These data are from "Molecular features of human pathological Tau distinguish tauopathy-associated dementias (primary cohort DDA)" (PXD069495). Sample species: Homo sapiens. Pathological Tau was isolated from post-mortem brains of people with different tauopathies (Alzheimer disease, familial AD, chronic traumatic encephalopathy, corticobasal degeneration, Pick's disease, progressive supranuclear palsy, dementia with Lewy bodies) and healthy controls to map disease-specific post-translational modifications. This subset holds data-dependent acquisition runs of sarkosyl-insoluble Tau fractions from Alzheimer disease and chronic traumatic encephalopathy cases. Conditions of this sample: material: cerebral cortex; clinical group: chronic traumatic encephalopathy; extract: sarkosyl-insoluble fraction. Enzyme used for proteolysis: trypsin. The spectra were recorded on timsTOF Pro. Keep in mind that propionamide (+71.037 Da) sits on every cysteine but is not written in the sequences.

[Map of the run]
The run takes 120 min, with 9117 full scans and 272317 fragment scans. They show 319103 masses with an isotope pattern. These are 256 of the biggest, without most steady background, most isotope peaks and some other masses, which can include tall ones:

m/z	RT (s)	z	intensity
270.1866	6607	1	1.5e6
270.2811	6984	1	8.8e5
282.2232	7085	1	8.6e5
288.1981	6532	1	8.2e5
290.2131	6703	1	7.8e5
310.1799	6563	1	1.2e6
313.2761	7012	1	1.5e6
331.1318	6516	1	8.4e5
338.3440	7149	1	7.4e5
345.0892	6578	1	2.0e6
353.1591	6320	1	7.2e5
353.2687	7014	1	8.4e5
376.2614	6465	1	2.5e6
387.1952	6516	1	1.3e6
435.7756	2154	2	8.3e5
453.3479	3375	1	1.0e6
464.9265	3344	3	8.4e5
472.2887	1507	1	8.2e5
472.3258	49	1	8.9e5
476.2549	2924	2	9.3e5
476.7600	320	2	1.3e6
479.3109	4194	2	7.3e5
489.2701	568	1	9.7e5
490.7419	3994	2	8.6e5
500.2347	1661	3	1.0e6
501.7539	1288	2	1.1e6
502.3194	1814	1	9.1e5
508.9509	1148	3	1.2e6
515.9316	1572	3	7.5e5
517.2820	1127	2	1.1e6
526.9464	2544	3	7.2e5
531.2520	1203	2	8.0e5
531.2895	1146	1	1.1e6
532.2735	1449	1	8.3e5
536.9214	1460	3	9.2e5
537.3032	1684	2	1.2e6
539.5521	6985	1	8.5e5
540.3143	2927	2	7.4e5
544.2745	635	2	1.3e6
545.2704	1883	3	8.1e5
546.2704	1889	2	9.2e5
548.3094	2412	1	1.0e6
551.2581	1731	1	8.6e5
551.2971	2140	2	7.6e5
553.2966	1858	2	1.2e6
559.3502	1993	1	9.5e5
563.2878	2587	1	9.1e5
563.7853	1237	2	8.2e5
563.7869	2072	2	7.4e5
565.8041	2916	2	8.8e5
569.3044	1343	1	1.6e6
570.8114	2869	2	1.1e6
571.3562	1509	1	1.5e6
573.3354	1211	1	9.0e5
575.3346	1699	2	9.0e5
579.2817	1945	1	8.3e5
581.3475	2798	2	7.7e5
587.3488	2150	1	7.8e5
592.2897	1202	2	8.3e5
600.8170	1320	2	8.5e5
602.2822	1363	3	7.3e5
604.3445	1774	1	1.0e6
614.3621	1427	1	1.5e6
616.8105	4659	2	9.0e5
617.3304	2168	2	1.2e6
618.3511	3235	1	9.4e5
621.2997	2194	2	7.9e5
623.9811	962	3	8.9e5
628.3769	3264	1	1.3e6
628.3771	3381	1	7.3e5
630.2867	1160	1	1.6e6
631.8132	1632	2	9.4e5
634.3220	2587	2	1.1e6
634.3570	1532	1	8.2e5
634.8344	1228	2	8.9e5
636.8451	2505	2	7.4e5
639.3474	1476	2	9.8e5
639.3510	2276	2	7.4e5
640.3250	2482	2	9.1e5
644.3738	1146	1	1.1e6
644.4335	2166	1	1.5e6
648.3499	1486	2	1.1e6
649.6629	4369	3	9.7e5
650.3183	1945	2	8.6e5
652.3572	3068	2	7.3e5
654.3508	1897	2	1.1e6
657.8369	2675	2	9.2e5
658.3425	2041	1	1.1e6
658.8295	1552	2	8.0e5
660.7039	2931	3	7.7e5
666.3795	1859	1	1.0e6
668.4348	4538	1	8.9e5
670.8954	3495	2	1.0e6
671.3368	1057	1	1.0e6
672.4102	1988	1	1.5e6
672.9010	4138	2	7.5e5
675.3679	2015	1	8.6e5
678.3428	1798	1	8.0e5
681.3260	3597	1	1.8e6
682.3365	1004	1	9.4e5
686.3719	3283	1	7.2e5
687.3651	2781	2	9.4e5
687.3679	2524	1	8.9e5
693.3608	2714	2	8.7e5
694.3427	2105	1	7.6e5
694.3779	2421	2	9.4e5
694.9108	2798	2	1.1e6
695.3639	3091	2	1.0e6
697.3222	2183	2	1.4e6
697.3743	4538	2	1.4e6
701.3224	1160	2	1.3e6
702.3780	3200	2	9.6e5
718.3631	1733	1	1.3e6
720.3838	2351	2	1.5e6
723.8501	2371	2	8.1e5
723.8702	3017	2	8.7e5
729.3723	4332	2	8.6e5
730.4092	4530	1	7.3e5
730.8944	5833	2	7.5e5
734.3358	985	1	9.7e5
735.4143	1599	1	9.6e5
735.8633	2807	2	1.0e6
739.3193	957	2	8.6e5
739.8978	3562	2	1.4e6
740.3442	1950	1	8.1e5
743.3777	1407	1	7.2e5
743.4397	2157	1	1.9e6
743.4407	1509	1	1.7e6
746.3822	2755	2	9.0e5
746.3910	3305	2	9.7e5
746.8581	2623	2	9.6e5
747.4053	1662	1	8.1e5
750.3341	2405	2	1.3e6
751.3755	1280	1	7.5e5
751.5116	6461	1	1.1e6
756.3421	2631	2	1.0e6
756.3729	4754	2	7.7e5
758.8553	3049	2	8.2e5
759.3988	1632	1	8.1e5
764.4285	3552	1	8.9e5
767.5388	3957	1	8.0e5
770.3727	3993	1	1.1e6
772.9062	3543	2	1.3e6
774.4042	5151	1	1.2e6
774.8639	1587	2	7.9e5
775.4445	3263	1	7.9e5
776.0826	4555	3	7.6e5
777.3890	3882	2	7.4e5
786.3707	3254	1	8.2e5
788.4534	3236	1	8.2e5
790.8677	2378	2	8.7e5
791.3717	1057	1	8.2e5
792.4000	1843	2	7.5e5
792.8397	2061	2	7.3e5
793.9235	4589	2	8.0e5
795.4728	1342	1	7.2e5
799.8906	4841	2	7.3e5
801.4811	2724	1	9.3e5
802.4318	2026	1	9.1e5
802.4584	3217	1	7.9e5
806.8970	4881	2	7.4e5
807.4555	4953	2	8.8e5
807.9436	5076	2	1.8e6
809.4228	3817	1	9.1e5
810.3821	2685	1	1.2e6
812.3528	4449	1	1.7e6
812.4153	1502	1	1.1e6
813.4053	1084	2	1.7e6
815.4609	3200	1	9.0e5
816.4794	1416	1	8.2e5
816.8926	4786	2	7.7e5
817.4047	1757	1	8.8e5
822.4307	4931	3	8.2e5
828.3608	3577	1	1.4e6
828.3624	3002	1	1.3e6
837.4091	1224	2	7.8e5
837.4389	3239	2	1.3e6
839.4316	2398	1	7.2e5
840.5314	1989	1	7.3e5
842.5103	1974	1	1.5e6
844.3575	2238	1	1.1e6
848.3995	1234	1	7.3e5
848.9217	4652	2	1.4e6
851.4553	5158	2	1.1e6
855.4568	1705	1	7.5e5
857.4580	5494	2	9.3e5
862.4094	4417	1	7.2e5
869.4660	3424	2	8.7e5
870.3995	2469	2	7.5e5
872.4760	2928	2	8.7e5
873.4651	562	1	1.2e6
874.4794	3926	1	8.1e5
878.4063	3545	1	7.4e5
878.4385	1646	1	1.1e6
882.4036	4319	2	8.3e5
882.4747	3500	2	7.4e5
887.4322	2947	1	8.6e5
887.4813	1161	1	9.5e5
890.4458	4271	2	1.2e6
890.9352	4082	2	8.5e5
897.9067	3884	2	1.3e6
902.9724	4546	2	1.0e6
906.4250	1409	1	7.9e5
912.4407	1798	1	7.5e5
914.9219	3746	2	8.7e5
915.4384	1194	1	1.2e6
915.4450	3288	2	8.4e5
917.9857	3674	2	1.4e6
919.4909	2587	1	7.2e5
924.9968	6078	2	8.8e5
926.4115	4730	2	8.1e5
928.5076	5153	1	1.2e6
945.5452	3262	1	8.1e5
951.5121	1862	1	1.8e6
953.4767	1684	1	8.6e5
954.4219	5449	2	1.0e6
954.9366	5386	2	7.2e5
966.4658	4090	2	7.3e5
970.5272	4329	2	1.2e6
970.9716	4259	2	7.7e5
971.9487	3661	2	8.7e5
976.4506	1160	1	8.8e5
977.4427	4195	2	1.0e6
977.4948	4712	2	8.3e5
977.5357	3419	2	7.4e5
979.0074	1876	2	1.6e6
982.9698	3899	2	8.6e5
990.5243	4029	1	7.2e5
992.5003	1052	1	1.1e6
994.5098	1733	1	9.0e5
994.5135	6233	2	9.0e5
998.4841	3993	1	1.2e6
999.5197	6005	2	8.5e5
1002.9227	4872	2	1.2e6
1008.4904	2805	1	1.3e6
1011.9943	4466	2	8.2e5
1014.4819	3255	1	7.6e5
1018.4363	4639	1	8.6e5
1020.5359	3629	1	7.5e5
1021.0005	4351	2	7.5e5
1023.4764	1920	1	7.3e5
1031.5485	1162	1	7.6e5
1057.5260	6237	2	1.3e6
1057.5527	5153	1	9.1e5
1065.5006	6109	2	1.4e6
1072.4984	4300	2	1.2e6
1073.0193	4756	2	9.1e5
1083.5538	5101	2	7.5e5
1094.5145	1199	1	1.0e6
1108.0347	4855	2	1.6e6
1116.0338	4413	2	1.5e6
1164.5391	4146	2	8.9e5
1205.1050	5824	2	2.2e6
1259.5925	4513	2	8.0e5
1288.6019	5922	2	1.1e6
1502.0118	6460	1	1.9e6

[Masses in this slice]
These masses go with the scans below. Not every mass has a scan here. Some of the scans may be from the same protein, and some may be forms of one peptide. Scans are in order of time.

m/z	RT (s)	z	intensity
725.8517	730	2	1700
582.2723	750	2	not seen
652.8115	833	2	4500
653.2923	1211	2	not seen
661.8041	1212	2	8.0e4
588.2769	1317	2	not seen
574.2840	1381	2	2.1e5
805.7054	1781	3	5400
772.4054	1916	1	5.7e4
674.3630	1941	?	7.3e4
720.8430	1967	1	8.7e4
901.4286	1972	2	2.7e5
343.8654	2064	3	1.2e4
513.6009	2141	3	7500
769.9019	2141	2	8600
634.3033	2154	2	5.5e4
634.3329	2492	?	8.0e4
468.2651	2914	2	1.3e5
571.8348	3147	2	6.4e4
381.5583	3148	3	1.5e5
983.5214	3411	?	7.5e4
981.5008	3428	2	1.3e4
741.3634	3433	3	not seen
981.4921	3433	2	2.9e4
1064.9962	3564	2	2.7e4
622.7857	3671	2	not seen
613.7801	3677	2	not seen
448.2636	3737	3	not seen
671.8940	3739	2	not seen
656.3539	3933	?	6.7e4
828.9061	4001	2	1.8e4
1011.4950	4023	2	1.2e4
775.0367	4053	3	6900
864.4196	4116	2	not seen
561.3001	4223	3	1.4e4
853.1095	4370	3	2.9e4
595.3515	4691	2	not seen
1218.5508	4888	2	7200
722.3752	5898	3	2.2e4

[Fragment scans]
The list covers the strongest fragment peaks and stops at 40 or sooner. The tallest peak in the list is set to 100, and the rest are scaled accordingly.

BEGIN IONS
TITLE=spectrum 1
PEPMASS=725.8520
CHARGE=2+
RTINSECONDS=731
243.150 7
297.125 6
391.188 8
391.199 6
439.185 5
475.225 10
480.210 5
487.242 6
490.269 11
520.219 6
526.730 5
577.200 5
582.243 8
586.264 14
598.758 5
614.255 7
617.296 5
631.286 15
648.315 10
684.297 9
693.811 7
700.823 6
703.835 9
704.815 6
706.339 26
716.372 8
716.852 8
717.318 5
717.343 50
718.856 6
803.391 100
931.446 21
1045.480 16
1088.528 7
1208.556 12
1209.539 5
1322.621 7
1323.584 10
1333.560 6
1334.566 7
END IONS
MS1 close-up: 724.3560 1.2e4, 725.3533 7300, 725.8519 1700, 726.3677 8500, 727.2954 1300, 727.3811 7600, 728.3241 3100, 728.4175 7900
Rank 1: KNYNQPSEVTDR (0.99)
From: CaM kinase-like vesicle-associated protein (CAMKV, Q8NCB2)
Marked peaks:
391.188: y3
490.269: y4
520.219: internal-NYNQ
631.286: b5-NH3
648.315: b5
706.339: y6
716.852: prec-H2O++
717.343: prec-NH3++
803.391: y7
931.446: y8
1045.480: y9
1208.556: y10
1322.621: y11

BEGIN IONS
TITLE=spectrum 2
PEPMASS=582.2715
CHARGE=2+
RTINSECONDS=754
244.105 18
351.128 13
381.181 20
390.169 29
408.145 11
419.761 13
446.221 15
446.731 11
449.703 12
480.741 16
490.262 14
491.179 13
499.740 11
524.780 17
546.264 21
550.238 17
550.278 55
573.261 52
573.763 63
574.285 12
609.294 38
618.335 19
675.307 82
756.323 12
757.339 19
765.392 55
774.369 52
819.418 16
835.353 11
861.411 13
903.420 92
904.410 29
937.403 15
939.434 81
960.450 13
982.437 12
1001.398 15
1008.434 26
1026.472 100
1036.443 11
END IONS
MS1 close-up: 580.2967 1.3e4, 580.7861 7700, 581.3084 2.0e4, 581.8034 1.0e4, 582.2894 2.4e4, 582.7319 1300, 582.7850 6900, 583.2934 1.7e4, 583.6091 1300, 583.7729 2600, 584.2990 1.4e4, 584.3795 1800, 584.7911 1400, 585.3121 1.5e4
Rank 1: LM(ox)EVEQDQR (0.99)
From: CaM kinase-like vesicle-associated protein (CAMKV, Q8NCB2)
Marked peaks:
390.169: b3
546.264: y4
573.261: prec-H2O++
573.763: prec-NH3++
675.307: y5
774.369: y6
903.420: y7

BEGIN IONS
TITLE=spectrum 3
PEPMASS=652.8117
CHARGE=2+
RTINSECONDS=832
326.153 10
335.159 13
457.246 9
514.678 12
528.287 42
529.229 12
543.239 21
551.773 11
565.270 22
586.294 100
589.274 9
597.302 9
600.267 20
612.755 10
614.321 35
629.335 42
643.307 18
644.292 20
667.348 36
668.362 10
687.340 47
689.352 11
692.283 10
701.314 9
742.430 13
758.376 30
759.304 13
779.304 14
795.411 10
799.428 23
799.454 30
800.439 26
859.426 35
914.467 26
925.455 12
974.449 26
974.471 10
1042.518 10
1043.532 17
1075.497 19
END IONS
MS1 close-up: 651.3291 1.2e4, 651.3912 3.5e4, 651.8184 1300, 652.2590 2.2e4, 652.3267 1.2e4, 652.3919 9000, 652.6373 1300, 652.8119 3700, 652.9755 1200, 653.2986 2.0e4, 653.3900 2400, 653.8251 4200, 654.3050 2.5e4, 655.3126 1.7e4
Rank 1: ASATDTATPGAADR (0.90)
From: a variant or close relative of CaM kinase-like vesicle-associated protein (CAMKV, Q8NCB2)
Marked peaks:
529.229: b6-H2O
586.294: y6
600.267: b7-H2O
644.292: prec-NH3++
687.340: y7
701.314: b8-H2O
758.376: y8
859.426: y9
974.449: y10
1075.497: y11

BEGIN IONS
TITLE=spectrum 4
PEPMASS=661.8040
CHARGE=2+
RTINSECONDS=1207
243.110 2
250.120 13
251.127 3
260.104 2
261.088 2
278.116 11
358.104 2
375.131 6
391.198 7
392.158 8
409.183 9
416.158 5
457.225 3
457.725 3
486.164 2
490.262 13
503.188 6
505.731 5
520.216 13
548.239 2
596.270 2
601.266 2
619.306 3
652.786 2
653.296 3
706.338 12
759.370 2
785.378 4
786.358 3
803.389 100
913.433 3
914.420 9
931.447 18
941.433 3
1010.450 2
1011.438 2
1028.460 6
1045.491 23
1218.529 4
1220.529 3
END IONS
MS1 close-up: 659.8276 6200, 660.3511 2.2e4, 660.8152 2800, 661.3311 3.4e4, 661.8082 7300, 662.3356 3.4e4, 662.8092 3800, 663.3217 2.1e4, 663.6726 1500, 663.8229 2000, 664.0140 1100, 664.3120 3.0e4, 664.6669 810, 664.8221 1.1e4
Compared with scan 1, the neutral mass is about 128.10 Da lighter. Recurring here: scan 1's y3, y4, y6, y7, y8 and y9. Shifted by that mass: that scan's b5 to 520.216 (b4 here).
Rank 1: NYNQPSEVTDR (0.99)
From: CaM kinase-like vesicle-associated protein (CAMKV, Q8NCB2)
Marked peaks:
243.110: internal-NQ
250.120: a2
260.104: b2-H2O
261.088: b2-NH3
278.116: b2
375.131: b3-NH3
391.198: y3
392.158: b3
457.225: y8-H2O++
457.725: y8-H2O++ isotope
490.262: y4
503.188: b4-NH3
520.216: b4
596.270: y10-NH3++
619.306: y5
653.296: prec-NH3++
706.338: y6
785.378: y7-H2O
786.358: y7-NH3
803.389: y7
913.433: y8-H2O
914.420: y8-NH3
931.447: y8
1028.460: y9-NH3
1045.491: y9

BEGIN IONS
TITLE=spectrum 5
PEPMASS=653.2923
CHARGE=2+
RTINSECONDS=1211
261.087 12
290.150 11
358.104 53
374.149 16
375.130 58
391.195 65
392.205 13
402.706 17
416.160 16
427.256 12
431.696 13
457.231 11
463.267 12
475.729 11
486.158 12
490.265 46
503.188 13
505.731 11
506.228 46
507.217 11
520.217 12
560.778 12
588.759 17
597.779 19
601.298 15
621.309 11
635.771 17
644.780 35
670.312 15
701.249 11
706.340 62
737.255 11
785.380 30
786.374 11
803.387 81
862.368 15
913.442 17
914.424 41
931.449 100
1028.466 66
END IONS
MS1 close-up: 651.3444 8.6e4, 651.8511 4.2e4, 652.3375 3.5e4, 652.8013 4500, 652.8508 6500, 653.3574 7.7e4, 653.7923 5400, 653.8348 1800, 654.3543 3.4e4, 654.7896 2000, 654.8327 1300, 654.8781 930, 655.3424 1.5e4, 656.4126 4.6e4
Against scan 4, the neutral mass is about 17.02 Da lighter. Shared peaks include scan 4's y3, y4, y6, y7 and y8. Shifted by that mass: that scan's b3 to 375.130, b4 to 503.188, y9 to 1028.466.
Rank 1: NYN(-nh3)QPSEVTDR (0.65); else N(-nh3)YNQPSEVTDR (0.10)
Too few site-determining ions to place the modification firmly.
From: CaM kinase-like vesicle-associated protein (CAMKV, Q8NCB2), if the peptide is right
Marked peaks, assuming the first:
261.087: b2-NH3
290.150: y2
358.104: b3-NH3
375.130: b3
391.195: y3
457.231: y8-H2O++
486.158: b4-NH3
490.265: y4
503.188: b4
505.731: y9-H2O++
506.228: y9-NH3++
601.298: y5-H2O
644.780: prec-NH3++
706.340: y6
785.380: y7-H2O
786.374: y7-NH3
803.387: y7
913.442: y8-H2O
914.424: y8-NH3
931.449: y8
1028.466: y9

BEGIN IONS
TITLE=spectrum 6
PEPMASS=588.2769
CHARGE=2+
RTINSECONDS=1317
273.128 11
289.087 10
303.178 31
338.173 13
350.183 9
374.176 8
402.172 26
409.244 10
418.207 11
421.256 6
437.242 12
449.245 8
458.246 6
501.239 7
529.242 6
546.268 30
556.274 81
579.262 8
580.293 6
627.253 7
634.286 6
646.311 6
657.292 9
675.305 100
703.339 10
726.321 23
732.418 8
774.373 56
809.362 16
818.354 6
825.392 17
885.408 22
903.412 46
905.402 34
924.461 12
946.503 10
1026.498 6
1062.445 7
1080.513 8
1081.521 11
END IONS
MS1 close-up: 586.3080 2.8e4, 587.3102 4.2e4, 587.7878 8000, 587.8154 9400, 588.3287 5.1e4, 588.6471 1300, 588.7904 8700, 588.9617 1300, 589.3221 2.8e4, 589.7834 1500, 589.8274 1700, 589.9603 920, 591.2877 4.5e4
Against scan 2, this peptide measures about 12.01 Da heavier. The peaks in common include scan 2's y4, y5, y6 and y7. Shifted by that mass: scan 2's b3 to 402.172.
Rank 1: (fo)-LMEVEQDQR (0.80)
From: CaM kinase-like vesicle-associated protein (CAMKV, Q8NCB2), if the peptide is right
Marked peaks:
273.128: b2
303.178: y2
374.176: a3
402.172: b3
418.207: y3
501.239: b4
529.242: y4-NH3
546.268: y4
579.262: prec-H2O++
657.292: y5-H2O
675.305: y5
774.373: y6
885.408: y7-H2O
903.412: y7

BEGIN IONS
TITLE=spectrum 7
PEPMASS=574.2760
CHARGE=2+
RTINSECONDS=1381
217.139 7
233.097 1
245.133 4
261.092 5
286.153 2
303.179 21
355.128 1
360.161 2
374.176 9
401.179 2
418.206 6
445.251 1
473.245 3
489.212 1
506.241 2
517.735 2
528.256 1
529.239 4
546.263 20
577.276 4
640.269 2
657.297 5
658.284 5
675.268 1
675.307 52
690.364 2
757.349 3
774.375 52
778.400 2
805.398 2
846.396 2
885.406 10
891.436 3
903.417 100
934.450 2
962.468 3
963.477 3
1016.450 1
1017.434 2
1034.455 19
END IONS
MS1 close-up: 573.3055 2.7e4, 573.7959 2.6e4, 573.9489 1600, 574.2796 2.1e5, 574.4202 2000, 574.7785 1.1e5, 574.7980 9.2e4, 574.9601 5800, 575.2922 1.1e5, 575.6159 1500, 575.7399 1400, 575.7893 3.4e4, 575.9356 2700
Compared with scan 2, the neutral mass is about 15.99 Da lighter. Shared peaks include scan 2's y4, y5, y6 and y7. Moved by the same mass: scan 2's b3 to 374.176.
Rank 1: LMEVEQDQR (0.99)
From: CaM kinase-like vesicle-associated protein (CAMKV, Q8NCB2)
Marked peaks:
217.139: a2
233.097: internal-ME-CO
245.133: b2
261.092: internal-ME
286.153: y2-NH3
303.179: y2
360.161: internal-MEV
374.176: b3
401.179: y3-NH3
418.206: y3
445.251: a4
473.245: b4
517.735: y8++
528.256: y4-H2O
529.239: y4-NH3
546.263: y4
657.297: y5-H2O
658.284: y5-NH3
675.307: y5
757.349: y6-NH3
774.375: y6
885.406: y7-H2O
903.417: y7
1016.450: y8-H2O
1017.434: y8-NH3
1034.455: y8

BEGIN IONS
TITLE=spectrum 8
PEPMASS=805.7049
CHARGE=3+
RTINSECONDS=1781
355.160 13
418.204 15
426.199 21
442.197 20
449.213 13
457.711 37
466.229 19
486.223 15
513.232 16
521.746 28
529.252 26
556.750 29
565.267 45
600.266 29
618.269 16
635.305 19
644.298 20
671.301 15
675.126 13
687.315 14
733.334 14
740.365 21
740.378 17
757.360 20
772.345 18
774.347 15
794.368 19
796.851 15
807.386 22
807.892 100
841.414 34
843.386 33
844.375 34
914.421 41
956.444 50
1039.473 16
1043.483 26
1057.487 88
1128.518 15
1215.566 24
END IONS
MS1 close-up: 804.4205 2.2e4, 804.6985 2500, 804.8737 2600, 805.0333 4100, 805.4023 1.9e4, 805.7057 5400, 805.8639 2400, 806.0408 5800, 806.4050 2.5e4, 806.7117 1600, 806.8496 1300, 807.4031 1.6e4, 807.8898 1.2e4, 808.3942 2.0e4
Rank 1: APEQSSTAAAQSASATDTAT(-h2o)PGAADR (0.50); else APEQSSTAAAQSASATDTATPGAAD(-h2o)R (0.30)
Too few site-determining ions to place the modification firmly.
From: a variant or close relative of CaM kinase-like vesicle-associated protein (CAMKV, Q8NCB2), if the peptide is right
Marked peaks, assuming the first:
355.160: internal-PEQ
426.199: b4
513.232: b5
529.252: y11++
600.266: b6
687.315: y15++
740.365: y8
772.345: b8
841.414: y9
843.386: b9
914.421: b10
956.444: y10
1039.473: y11-H2O
1057.487: y11
1128.518: y12
1215.566: y13

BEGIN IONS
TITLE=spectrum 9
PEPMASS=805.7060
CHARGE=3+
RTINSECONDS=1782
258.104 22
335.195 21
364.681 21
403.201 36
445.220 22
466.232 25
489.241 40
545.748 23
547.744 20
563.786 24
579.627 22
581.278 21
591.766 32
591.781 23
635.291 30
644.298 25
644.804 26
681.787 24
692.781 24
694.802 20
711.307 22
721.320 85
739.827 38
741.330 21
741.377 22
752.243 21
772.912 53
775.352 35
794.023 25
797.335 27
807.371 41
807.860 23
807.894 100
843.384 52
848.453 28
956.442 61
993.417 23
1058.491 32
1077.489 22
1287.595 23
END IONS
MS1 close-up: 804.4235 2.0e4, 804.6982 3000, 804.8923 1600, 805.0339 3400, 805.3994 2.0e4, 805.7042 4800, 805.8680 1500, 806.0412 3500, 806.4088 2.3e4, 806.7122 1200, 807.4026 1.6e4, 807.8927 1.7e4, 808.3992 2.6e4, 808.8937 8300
Rank 1: APEQSSTAAAQSASATDT(-h2o)ATPGAADR (0.15); else APEQSSTAAAQSASATDTAT(-h2o)PGAADR (0.15); else APEQSSTAAAQSASATD(-h2o)TATPGAADR (0.10)
Too few site-determining ions to place the modification firmly.
From: a variant or close relative of CaM kinase-like vesicle-associated protein (CAMKV, Q8NCB2), if the peptide is right
Marked peaks, assuming the first:
489.241: y5
635.291: y14-NH3++
843.384: b9
956.442: y10
1287.595: b14

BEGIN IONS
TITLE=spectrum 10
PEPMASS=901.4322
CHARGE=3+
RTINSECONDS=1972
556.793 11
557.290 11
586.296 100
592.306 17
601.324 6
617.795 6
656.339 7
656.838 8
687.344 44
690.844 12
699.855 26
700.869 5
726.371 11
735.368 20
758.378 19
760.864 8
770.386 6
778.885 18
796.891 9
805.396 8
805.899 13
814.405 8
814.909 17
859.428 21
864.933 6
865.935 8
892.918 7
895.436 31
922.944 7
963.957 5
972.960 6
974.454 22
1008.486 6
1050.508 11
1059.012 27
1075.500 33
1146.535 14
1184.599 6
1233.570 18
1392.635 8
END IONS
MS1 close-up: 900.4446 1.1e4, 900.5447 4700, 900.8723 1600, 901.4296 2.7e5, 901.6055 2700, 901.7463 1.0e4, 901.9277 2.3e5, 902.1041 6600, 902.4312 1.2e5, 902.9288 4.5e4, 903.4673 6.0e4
Relative to scan 3, this peptide measures about 1397.67 Da heavier. Shared peaks include scan 3's y6, y7, y8, y9, y10 and y11.
Rank 1: LRAPEQSSTAAAQSASATDTATPGAADR (0.90)
From: a variant or close relative of CaM kinase-like vesicle-associated protein (CAMKV, Q8NCB2)
Marked peaks:
556.793: b11++
557.290: b11++ isotope
586.296: y6
592.306: b12++
656.339: b13++
656.838: b13++ isotope
687.344: y7
690.844: b14-H2O++
699.855: b14++
726.371: b15-H2O++
735.368: b15++
758.378: y8
778.885: b16++
805.396: b17-H2O++
805.899: b17-NH3++
814.405: b17++
859.428: y9
864.933: b18++
895.436: prec-H2O+++
963.957: b20-H2O++
972.960: b20++
974.454: y10
1008.486: b21++
1050.508: b22-NH3++
1059.012: b22++
1075.500: y11
1146.535: y12
1233.570: y13

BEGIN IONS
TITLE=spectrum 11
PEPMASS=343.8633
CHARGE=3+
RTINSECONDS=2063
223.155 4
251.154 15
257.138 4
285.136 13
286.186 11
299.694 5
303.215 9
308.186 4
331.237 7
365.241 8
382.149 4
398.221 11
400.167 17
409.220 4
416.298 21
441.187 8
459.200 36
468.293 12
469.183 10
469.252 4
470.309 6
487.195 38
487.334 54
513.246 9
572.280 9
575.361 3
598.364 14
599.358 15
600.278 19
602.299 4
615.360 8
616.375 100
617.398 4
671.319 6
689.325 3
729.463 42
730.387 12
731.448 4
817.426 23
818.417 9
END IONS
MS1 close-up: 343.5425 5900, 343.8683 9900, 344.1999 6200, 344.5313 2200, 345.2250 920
Rank 1: VISDFHLAK (0.85)
From: CaM kinase-like vesicle-associated protein (CAMKV, Q8NCB2)
Marked peaks:
308.186: y5++
331.237: y3
409.220: y7++
468.293: y4
615.360: y5
730.387: y6
817.426: y7

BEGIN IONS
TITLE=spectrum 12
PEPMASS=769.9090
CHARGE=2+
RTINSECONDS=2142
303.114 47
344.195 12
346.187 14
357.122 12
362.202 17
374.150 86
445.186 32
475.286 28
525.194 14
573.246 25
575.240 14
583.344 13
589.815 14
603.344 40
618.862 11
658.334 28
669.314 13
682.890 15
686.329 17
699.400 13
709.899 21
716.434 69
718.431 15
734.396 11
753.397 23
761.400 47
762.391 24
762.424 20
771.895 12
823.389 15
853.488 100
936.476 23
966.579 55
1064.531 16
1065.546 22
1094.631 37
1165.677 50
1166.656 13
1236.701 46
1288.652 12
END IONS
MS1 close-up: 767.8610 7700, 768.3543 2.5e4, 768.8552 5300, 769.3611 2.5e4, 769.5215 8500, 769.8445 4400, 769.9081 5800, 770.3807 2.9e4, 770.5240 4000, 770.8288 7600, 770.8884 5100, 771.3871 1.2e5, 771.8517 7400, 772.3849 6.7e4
Rank 1: CQAAQLHLQLQSK (0.99)
From: Alpha-soluble NSF attachment protein (NAPA, P54920)
Marked peaks:
303.114: b2
344.195: y3-H2O
357.122: b3-NH3
362.202: y3
374.150: b3
445.186: b4
475.286: y4
573.246: b5
583.344: y10++
603.344: y5
618.862: y11++
658.334: a6
669.314: b6-NH3
682.890: y12++
686.329: b6
699.400: y6-NH3
716.434: y6
761.400: prec-NH3++
823.389: b7
853.488: y7
936.476: b8
966.579: y8
1064.531: b9
1094.631: y9
1165.677: y10
1236.701: y11
1288.652: b11-NH3

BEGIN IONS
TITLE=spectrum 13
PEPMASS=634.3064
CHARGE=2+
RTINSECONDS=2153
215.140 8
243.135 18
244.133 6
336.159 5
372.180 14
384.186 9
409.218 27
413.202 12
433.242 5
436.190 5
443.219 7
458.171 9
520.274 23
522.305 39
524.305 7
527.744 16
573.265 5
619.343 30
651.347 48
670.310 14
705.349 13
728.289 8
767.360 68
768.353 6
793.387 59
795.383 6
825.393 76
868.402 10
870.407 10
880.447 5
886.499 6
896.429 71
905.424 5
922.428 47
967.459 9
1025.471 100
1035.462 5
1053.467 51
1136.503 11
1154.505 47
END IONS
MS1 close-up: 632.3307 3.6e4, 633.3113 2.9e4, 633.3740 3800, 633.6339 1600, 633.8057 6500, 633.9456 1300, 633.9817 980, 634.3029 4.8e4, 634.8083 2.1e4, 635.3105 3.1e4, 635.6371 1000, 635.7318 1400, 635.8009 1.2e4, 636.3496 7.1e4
Rank 1: IEEACEIYAR (0.99)
From: Alpha-soluble NSF attachment protein (NAPA, P54920)
Marked peaks:
215.140: a2
243.135: b2
372.180: b3
409.218: y3
413.202: y6++
443.219: b4
522.305: y4
651.347: y5
728.289: b6-H2O
825.393: y6
896.429: y7
1025.471: y8
1136.503: y9-H2O
1154.505: y9

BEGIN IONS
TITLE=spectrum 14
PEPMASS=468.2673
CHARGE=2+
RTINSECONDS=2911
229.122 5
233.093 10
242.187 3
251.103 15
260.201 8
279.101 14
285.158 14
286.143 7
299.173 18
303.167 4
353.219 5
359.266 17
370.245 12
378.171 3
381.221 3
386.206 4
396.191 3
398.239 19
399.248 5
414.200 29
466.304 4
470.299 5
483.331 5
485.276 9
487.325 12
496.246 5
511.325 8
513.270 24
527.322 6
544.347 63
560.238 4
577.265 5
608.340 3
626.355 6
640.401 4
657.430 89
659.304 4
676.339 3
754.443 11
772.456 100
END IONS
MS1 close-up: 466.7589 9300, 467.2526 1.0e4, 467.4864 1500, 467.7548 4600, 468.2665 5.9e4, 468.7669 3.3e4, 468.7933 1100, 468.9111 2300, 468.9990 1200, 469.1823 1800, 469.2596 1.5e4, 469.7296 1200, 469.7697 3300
Rank 1: YDLGQVIK (0.99)
From: CaM kinase-like vesicle-associated protein (CAMKV, Q8NCB2)
Marked peaks:
242.187: y2-H2O
251.103: a2
260.201: y2
279.101: b2
285.158: internal-GQV
299.173: internal-LGQ
359.266: y3
398.239: internal-LGQV
414.200: internal-DLGQ
470.299: y4-NH3
487.325: y4
527.322: y5-NH3
544.347: y5
560.238: b5-NH3
577.265: b5
640.401: y6-NH3
657.430: y6
659.304: b6-NH3
676.339: b6
754.443: y7-H2O
772.456: y7

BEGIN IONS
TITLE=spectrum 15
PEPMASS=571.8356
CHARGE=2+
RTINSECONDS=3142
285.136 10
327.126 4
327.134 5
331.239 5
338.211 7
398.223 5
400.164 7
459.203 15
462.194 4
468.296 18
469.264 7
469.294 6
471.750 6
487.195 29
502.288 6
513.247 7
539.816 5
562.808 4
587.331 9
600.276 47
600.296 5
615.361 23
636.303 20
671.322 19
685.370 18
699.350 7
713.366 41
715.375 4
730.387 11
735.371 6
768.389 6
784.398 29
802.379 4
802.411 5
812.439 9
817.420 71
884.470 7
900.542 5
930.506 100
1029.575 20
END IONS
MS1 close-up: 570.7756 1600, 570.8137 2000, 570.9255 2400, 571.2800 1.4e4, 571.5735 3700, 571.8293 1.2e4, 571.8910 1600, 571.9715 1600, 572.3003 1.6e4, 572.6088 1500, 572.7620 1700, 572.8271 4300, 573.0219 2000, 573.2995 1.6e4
Against scan 11, the neutral mass is about 113.09 Da heavier. Shared peaks include scan 11's y3, y4, y5, y6 and y7.
Rank 1: IVISDFHLAK (0.99)
From: CaM kinase-like vesicle-associated protein (CAMKV, Q8NCB2)
Marked peaks:
285.136: internal-FH
331.239: y3
398.223: internal-FHL
400.164: internal-DFH
468.296: y4
487.195: internal-SDFH
513.247: internal-DFHL
615.361: y5
713.366: y6-NH3
730.387: y6
812.439: b7
817.420: y7
930.506: y8
1029.575: y9

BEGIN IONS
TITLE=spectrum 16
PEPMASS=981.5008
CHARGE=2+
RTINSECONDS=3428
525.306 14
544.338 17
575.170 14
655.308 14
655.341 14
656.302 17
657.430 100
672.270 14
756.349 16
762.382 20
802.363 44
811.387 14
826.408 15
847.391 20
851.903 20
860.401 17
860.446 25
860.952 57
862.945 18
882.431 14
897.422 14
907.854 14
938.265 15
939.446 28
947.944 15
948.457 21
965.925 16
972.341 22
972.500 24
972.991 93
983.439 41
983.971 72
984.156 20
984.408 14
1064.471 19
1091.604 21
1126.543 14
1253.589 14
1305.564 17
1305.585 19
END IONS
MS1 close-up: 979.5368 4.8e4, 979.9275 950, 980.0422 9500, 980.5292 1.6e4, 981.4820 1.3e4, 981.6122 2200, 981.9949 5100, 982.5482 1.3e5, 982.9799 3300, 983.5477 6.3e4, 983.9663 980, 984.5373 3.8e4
Against scan 14, the neutral mass is about 1026.47 Da heavier. Shared peaks include scan 14's y5 and y6. Shifted by that mass: that scan's b2 to 1305.564 (b11 here).
Rank 1: NQPSEVTDRYDLGQVIK (0.99)
From: CaM kinase-like vesicle-associated protein (CAMKV, Q8NCB2)
Marked peaks:
544.338: y5
655.308: b6
657.430: y6
756.349: b7
802.363: b14++
851.903: b15++
860.446: y15++
972.500: prec-H2O++
972.991: prec-NH3++
1091.604: y9
1305.564: b11

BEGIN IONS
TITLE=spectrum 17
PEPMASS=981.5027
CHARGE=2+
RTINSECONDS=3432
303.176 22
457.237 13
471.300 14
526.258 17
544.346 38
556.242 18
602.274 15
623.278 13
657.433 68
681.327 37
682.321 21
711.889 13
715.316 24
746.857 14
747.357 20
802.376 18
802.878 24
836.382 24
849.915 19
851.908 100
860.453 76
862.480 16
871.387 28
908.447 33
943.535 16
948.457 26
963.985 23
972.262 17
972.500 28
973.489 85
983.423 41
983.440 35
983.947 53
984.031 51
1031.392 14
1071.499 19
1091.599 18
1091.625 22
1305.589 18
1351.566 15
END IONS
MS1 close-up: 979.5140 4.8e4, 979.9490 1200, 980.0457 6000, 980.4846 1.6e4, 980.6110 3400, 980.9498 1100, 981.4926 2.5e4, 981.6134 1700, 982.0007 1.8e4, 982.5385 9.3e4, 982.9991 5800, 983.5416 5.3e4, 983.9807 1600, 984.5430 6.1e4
The same precursor as scan 16 and at about the same time. Recurring here: that scan's b11, b14++, b15++, y5, y6, y9 and y15++.
Rank 1: NQPSEVTDRYDLGQVIK (0.99)
From: CaM kinase-like vesicle-associated protein (CAMKV, Q8NCB2)
Marked peaks:
544.346: y5
556.242: b5
657.433: y6
802.376: b14++
802.878: b14++ isotope
851.908: b15++
860.453: y15++
871.387: b8
908.447: b16++
972.500: prec-H2O++
1091.625: y9
1305.589: b11

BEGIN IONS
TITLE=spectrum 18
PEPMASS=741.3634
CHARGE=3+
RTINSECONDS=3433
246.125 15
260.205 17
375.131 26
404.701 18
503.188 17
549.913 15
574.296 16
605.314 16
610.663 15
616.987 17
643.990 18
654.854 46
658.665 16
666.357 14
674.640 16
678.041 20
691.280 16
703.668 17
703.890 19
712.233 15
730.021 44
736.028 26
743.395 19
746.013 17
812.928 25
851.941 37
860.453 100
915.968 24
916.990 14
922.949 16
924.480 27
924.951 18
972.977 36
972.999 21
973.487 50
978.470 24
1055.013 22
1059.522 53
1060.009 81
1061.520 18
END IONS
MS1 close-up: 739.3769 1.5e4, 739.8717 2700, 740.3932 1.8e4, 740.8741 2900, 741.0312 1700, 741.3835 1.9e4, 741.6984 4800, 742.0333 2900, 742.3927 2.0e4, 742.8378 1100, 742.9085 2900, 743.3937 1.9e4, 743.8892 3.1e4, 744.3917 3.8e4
Rank 1: NYN(-nh3)QPSEVTDRYDLGQVIK (0.25); else N(-nh3)YNQPSEVTDRYDLGQVIK (0.05)
Too few site-determining ions to place the modification firmly.
From: CaM kinase-like vesicle-associated protein (CAMKV, Q8NCB2), if the peptide is right
Marked peaks, assuming the first:
375.131: b3
503.188: b4
703.890: y12++
851.941: y15-NH3++
860.453: y15++
915.968: y16-NH3++
924.480: y16++
972.977: y17++
973.487: y17++ isotope

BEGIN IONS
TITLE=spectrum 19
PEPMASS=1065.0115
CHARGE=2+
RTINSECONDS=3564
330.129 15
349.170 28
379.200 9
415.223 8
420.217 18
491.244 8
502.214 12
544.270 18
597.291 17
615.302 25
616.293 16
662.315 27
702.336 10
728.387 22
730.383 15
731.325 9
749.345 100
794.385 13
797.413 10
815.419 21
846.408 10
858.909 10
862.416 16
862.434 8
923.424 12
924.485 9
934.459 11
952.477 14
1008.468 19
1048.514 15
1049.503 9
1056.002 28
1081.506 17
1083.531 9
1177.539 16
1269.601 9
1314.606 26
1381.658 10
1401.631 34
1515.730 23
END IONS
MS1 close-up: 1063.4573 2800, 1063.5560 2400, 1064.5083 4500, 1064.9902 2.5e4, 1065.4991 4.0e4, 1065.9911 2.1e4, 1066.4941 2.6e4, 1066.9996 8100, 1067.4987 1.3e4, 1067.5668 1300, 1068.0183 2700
Rank 1: ITAEEAISHEWISGNAASDK (0.99)
From: CaM kinase-like vesicle-associated protein (CAMKV, Q8NCB2)
Marked peaks:
330.129: internal-AEE
349.170: y3
415.223: b4
420.217: y4
491.244: y5
544.270: b5
597.291: b6-H2O
615.302: b6
662.315: y7
728.387: b7
731.325: y8-H2O
749.345: y8
797.413: b8-H2O
815.419: b8
846.408: b16-H2O++
862.434: y9
924.485: a9
934.459: b18++
952.477: b9
1008.468: y19++
1048.514: y10
1056.002: prec-H2O++
1081.506: b10
1177.539: y11
1314.606: y12
1401.631: y13

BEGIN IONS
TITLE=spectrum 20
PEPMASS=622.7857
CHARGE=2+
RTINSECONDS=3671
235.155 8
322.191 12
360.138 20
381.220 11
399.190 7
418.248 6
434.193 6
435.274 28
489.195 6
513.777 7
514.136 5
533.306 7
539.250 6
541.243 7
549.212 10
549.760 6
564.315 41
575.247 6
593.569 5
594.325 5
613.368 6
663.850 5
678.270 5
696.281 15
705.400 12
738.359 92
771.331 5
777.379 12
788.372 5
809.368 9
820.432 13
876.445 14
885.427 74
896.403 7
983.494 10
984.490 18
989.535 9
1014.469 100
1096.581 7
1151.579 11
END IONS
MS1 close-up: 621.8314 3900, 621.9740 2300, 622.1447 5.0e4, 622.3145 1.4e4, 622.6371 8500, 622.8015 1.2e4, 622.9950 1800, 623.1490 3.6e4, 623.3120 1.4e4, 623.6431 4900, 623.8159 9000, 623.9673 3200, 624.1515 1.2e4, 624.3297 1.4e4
Rank 1: TEEFCEIFR (0.99)
From: CaM kinase-like vesicle-associated protein (CAMKV, Q8NCB2)
Marked peaks:
322.191: y2
360.138: b3
418.248: y3-NH3
435.274: y3
489.195: b4-H2O
564.315: y4
738.359: y5
885.427: y6
1014.469: y7

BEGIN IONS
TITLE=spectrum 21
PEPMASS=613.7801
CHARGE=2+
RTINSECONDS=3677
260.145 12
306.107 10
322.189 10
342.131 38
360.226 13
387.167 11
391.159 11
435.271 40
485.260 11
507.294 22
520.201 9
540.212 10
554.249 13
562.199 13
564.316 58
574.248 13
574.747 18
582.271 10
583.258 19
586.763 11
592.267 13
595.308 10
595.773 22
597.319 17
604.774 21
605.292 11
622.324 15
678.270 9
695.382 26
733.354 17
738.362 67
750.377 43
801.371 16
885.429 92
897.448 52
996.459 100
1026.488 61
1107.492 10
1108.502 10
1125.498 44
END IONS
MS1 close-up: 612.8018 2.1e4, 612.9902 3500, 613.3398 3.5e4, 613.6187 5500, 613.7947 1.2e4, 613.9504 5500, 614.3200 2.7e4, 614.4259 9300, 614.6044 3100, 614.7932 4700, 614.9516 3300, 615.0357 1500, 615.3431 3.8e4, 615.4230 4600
Against scan 20, the neutral mass is about 18.01 Da lighter. Shared peaks include that scan's y2, y3, y4, y5 and y6. Moved by the same mass: scan 20's b3 to 342.131, y7 to 996.459.
Rank 1: TEE(-h2o)FCEIFR (0.85)
From: CaM kinase-like vesicle-associated protein (CAMKV, Q8NCB2)
Marked peaks:
322.189: y2
342.131: b3
435.271: y3
554.249: y8-H2O++
562.199: internal-EE(-h2o)FC
564.316: y4
604.774: prec-H2O++
738.362: y5
885.429: y6
996.459: y7
1107.492: y8-H2O
1108.502: y8-H2O isotope
1125.498: y8

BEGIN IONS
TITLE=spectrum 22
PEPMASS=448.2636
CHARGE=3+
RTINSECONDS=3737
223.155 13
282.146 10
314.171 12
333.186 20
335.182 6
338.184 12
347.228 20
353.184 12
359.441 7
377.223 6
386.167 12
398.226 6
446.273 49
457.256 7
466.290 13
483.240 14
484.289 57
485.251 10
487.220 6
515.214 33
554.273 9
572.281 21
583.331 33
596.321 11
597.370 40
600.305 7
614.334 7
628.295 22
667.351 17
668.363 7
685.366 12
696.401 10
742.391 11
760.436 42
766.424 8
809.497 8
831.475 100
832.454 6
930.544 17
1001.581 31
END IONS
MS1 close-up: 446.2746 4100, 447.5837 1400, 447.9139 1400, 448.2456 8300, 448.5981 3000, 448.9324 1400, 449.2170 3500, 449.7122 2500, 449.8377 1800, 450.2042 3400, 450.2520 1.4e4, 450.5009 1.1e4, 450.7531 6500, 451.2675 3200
Rank 1: VLEAVAYLHSLK (0.99)
From: CaM kinase-like vesicle-associated protein (CAMKV, Q8NCB2)
Marked peaks:
314.171: internal-LEA
338.184: internal-LHS
347.228: y3
484.289: y4
485.251: internal-AYLH
597.370: y5
760.436: y6
831.475: y7
930.544: y8
1001.581: y9

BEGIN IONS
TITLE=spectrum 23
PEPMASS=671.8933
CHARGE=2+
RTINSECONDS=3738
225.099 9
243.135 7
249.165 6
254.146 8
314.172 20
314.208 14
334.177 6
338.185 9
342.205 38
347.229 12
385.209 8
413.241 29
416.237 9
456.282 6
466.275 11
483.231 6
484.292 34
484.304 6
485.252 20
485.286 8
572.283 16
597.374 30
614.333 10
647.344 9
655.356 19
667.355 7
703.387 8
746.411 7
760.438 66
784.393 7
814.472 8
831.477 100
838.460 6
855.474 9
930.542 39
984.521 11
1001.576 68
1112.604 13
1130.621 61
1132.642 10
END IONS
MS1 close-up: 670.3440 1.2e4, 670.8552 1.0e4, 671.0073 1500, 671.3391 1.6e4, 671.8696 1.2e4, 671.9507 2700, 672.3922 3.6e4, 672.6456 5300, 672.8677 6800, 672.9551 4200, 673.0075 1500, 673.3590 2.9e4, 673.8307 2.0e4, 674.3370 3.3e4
The same neutral mass as scan 22, in a different charge state and at about the same time. Shared peaks include that scan's y3, y4, y5, y6, y7, y8 and y9.
Rank 1: VLEAVAYLHSLK (0.99)
From: CaM kinase-like vesicle-associated protein (CAMKV, Q8NCB2)
Marked peaks:
225.099: internal-HS
243.135: internal-LE
314.172: internal-LEA
314.208: a3
334.177: internal-VAY
338.185: internal-LHS
342.205: b3
347.229: y3
413.241: b4
416.237: y7++
466.275: y4-H2O
484.292: y4
485.252: internal-AYLH
597.374: y5
746.411: b7
760.438: y6
831.477: y7
930.542: y8
1001.576: y9
1112.604: y10-H2O
1130.621: y10

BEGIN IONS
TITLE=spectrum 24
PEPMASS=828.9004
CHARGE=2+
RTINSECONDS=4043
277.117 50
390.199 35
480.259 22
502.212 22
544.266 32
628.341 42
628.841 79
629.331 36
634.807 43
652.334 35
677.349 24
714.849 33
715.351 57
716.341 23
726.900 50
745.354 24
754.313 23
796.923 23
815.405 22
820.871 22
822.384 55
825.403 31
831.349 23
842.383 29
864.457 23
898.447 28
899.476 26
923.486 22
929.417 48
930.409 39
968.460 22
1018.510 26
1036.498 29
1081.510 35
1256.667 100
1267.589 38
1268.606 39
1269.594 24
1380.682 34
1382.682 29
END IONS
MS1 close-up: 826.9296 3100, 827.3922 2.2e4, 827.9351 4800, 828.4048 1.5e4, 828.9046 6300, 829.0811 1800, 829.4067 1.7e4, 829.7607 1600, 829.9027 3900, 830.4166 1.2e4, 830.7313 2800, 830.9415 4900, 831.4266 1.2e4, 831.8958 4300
Compared with scan 19, this peptide measures about 472.22 Da lighter. Recurring here: scan 19's b5, b8 and b10. Shifted by that mass: scan 19's y8 to 277.117 (y3 here), y12 to 842.383 (y7 here), y13 to 929.417 (y8 here).
Rank 1: ITAEEAISHEWISGN (0.85)
From: CaM kinase-like vesicle-associated protein (CAMKV, Q8NCB2)
Marked peaks:
277.117: y3
390.199: y4
544.266: b5
815.405: b8
842.383: y7
929.417: y8
1081.510: b10
1267.589: b11
1380.682: b12

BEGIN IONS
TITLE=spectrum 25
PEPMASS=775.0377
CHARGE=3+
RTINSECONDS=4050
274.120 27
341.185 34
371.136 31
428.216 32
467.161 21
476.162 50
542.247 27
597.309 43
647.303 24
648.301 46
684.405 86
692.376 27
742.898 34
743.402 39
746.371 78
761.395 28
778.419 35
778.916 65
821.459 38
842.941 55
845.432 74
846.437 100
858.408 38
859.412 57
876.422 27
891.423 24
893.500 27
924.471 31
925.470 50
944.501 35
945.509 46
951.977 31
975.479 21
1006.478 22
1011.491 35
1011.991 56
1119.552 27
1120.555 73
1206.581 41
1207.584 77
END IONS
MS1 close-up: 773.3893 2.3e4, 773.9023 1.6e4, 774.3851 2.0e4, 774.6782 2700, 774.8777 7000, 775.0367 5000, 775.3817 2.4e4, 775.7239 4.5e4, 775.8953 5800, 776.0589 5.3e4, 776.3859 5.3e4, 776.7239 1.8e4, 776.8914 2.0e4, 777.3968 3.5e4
Rank 1: DWCYEATYSQLAHPIQQAK (0.90)
From: Mitochondrial import inner membrane translocase subunit TIM44 (TIMM44, O43615)
Marked peaks:
274.120: a2
467.161: internal-CYE
476.162: b3
684.405: y6
692.376: y12++
742.898: y13++
743.402: y13++ isotope
778.419: y14++
778.916: y14++ isotope
821.459: y7
842.941: y15++
924.471: y16++
1011.491: y17++
1011.991: y17++ isotope

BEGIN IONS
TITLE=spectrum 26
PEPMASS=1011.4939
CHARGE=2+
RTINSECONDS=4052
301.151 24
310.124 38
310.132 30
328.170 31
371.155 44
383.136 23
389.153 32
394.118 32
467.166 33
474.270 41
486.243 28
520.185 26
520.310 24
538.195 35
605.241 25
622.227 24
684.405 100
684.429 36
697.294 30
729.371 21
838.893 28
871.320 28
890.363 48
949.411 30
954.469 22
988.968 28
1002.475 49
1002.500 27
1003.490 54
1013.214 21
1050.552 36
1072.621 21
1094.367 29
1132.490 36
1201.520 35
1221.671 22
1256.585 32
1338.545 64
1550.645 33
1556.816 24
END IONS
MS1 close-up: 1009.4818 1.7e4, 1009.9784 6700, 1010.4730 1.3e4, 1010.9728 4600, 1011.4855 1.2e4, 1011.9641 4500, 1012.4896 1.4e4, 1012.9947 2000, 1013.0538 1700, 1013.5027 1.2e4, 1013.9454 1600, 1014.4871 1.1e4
Rank 1: CYEATYSQLAHPIQQAK (0.65)
From: Mitochondrial import inner membrane translocase subunit TIM44 (TIMM44, O43615), if the peptide is right
Marked peaks:
310.124: a2
467.166: b3
474.270: y4
520.185: b4-H2O
538.195: b4
684.405: y6
838.893: b14++
871.320: b7-H2O
1002.475: prec-H2O++
1201.520: b10

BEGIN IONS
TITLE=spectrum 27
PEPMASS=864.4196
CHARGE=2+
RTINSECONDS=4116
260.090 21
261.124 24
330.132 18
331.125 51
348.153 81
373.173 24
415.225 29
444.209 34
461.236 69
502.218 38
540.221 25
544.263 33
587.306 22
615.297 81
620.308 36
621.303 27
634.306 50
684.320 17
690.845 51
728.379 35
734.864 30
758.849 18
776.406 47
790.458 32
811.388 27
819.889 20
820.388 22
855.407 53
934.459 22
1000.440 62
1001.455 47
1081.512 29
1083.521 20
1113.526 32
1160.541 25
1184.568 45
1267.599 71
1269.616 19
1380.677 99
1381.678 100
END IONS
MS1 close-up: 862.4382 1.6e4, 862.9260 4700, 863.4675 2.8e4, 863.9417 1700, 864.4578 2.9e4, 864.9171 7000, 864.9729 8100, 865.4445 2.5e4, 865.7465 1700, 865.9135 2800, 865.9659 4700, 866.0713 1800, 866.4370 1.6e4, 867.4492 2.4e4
Against scan 24, the neutral mass is about 71.04 Da heavier. Recurring here: that scan's b5, b10, b11 and b12. Moved by the same mass: scan 24's y3 to 348.153 (y4 here), y4 to 461.236 (y5 here), y8 to 1000.440 (y9 here).
Rank 1: ITAEEAISHEWISGNA (0.99)
From: CaM kinase-like vesicle-associated protein (CAMKV, Q8NCB2)
Marked peaks:
261.124: y3
330.132: internal-AEE
331.125: y4-NH3
348.153: y4
415.225: b4
444.209: y5-NH3
461.236: y5
540.221: internal-SHEW
544.263: b5
587.306: a6
615.297: b6
634.306: b11++
690.845: b12++
728.379: b7
811.388: b15-NH3++
819.889: b15++
820.388: b15++ isotope
855.407: prec-H2O++
934.459: b9-H2O
1000.440: y9
1081.512: b10
1113.526: y10
1184.568: y11
1267.599: b11
1380.677: b12
1381.678: b12 isotope

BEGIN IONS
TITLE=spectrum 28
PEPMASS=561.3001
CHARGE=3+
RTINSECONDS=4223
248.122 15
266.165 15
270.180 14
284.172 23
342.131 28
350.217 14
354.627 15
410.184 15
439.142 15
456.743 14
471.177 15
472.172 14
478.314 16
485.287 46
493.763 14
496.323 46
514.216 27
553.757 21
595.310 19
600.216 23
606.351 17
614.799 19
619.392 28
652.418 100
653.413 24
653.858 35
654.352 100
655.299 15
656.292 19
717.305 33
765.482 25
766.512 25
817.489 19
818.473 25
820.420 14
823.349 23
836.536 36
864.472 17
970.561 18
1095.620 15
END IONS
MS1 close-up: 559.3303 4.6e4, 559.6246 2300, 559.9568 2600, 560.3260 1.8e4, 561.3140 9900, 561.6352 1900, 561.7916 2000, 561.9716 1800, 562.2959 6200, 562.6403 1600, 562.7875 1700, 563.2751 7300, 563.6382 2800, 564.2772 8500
Rank 1: VFEPN(deam)EEALGVVLHK (0.80)
From: Mitochondrial import inner membrane translocase subunit TIM44 (TIMM44, O43615), if the peptide is right
Marked peaks:
270.180: internal-LGV
284.172: y2
342.131: internal-EPN(deam)
350.217: internal-VLH
478.314: y4-H2O
496.323: y4
652.418: y6
653.858: y12++
717.305: b6
836.536: y8

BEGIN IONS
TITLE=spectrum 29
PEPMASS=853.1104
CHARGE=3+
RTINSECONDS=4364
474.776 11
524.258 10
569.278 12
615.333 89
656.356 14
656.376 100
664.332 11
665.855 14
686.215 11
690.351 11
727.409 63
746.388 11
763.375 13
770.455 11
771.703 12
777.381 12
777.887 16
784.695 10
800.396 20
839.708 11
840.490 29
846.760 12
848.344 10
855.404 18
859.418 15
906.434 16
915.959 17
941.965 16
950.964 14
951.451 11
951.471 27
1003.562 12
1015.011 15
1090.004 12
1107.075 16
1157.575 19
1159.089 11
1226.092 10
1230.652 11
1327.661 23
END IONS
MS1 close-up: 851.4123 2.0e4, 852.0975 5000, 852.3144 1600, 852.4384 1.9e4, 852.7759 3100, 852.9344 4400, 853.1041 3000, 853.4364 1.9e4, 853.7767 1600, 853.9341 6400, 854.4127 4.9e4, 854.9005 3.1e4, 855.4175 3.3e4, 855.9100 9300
Rank 1: LEN(deam)GLIKEPCGTPEYLAPEVVGR picked at isotope +1 (0.90)
From: CaM kinase-like vesicle-associated protein (CAMKV, Q8NCB2)
Marked peaks:
615.333: y11++
656.376: y6
664.332: b12++
665.855: y12++
727.409: y7
777.381: b14++
777.887: b14++ isotope
840.490: y8
846.760: prec-H2O+++
906.434: b16-H2O++
941.965: b17-H2O++
950.964: b17++
951.471: b17++ isotope
1003.562: y9
1015.011: y18++
1157.575: y21++
1327.661: b12

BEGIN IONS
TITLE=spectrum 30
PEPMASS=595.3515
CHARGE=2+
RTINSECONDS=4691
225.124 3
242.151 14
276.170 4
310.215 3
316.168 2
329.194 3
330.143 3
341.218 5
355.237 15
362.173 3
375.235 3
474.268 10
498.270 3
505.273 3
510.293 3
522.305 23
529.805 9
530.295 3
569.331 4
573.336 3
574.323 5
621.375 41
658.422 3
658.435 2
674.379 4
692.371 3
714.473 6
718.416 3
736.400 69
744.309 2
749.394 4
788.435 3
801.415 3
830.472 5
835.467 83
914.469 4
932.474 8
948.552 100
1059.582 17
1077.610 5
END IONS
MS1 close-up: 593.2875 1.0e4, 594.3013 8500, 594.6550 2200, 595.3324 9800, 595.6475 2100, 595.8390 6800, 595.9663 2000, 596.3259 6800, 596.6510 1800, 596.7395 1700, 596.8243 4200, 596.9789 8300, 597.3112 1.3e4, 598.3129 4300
Rank 1: LQLVDVFVTR (0.99)
From: CaM kinase-like vesicle-associated protein (CAMKV, Q8NCB2)
Marked peaks:
225.124: b2-NH3
242.151: b2
276.170: y2
341.218: internal-QLV
355.237: b3
362.173: internal-DVF
375.235: y3
505.273: y4-NH3
522.305: y4
529.805: y9-H2O++
530.295: y9-NH3++
569.331: b5
621.375: y5
736.400: y6
835.467: y7
948.552: y8
1059.582: y9-NH3

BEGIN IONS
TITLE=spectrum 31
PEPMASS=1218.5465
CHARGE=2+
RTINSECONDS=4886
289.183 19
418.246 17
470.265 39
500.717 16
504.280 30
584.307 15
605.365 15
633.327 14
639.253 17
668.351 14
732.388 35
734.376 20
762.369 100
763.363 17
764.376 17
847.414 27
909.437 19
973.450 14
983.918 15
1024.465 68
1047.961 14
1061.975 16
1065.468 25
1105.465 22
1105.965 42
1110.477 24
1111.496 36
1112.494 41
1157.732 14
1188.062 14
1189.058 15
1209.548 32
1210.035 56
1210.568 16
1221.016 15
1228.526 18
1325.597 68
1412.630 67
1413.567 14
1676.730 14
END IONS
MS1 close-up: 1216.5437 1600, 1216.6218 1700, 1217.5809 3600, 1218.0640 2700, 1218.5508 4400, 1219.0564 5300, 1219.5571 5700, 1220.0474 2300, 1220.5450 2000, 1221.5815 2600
Rank 1: ILAGDYEFDSPYW(diox)DDISQAAK (0.90)
From: CaM kinase-like vesicle-associated protein (CAMKV, Q8NCB2)
Marked peaks:
289.183: y3
470.265: b5
504.280: y5
633.327: b6
732.388: y7
734.376: a7
762.369: b7
847.414: y8
909.437: b8
983.918: y16++
1024.465: b9
1065.468: y9
1105.465: y19++
1105.965: y19++ isotope
1111.496: b10
1112.494: b10 isotope
1209.548: prec-H2O++
1210.035: prec-NH3++
1228.526: y10
1325.597: y11
1412.630: y12

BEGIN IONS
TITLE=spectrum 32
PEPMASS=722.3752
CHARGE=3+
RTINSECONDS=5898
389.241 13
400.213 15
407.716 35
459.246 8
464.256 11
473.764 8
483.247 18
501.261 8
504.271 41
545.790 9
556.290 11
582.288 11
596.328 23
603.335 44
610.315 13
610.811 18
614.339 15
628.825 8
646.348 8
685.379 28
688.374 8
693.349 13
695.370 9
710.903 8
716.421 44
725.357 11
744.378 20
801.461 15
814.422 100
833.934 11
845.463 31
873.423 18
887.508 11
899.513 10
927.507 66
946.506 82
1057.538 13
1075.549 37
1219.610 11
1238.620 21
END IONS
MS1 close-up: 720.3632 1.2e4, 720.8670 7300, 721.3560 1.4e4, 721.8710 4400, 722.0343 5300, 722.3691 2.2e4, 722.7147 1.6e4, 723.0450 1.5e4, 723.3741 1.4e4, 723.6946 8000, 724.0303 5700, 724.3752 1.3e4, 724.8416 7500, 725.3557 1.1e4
Rank 1: (+26)-HHISIAEIYETELVDIEK (0.70)
From: Alpha-soluble NSF attachment protein (NAPA, P54920), if the peptide is right
Marked peaks:
389.241: y3
407.716: b7++
464.256: b8++
473.764: y8++
483.247: b4-H2O
501.261: b4
504.271: y4
545.790: b9++
596.328: b5-H2O
603.335: y5
610.315: b10++
610.811: y10-H2O++
614.339: b5
685.379: b6
716.421: y6
725.357: b12++
814.422: b7
845.463: y7
899.513: a8
927.507: b8
946.506: y8
1057.538: y9-H2O
1075.549: y9
1219.610: b10
1238.620: y10

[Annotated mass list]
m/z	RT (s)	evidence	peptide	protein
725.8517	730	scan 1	KNYNQPSEVTDR	CAMKV
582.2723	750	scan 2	LM(ox)EVEQDQR	CAMKV
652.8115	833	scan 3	ASATDTATPGAADR	a variant or close relative of CAMKV
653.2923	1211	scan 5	NYN(-nh3)QPSEVTDR (uncertain)	CAMKV, if the peptide is right
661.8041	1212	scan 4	NYNQPSEVTDR	CAMKV
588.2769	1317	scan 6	(fo)-LMEVEQDQR (uncertain)	CAMKV, if the peptide is right
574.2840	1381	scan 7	LMEVEQDQR	CAMKV
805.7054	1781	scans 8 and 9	APEQSSTAAAQSASATDTAT(-h2o)PGAADR (only a guess)	a variant or close relative of CAMKV, if the peptide is right
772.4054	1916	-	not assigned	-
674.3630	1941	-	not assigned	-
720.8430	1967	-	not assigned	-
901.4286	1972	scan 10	LRAPEQSSTAAAQSASATDTATPGAADR	a variant or close relative of CAMKV
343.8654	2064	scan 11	VISDFHLAK	CAMKV
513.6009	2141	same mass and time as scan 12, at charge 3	CQAAQLHLQLQSK	NAPA
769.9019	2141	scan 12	CQAAQLHLQLQSK	NAPA
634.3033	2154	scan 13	IEEACEIYAR	NAPA
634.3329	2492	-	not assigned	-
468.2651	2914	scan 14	YDLGQVIK	CAMKV
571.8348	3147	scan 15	IVISDFHLAK	CAMKV
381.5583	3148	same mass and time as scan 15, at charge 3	IVISDFHLAK	CAMKV
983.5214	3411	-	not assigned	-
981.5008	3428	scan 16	NQPSEVTDRYDLGQVIK	CAMKV
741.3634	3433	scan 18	NYN(-nh3)QPSEVTDRYDLGQVIK (only a guess)	CAMKV, if the peptide is right
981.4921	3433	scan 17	NQPSEVTDRYDLGQVIK	CAMKV
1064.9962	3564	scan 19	ITAEEAISHEWISGNAASDK	CAMKV
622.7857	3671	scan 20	TEEFCEIFR	CAMKV
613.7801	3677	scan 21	TEE(-h2o)FCEIFR	CAMKV
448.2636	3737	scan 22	VLEAVAYLHSLK	CAMKV
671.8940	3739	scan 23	VLEAVAYLHSLK	CAMKV
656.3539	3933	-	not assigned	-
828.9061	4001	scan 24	ITAEEAISHEWISGN	CAMKV
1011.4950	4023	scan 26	CYEATYSQLAHPIQQAK (uncertain)	TIMM44, if the peptide is right
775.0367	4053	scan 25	DWCYEATYSQLAHPIQQAK	TIMM44
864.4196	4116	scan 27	ITAEEAISHEWISGNA	CAMKV
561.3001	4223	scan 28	VFEPN(deam)EEALGVVLHK (uncertain)	TIMM44, if the peptide is right
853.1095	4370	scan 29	LEN(deam)GLIKEPCGTPEYLAPEVVGR picked at isotope +1	CAMKV
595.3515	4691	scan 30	LQLVDVFVTR	CAMKV
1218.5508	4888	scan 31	ILAGDYEFDSPYW(diox)DDISQAAK	CAMKV
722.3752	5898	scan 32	(+26)-HHISIAEIYETELVDIEK (uncertain)	NAPA, if the peptide is right

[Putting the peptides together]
- Scans 1, 2, 3, 4, 7, 10, 11, 14, 15, 16, 17, 19, 20, 21, 22, 23, 24, 27, 29, 30 and 31: 17 peptides of CaM kinase-like vesicle-associated protein (CAMKV, Q8NCB2) or of its close relatives. Scans 5, 6, 8, 9 and 18 may belong here too.
- Scans 12 and 13: 2 peptides of Alpha-soluble NSF attachment protein (NAPA, P54920). These scans cover residues 38-47 and 66-78 of its 295 residues. Scan 32 may belong here too.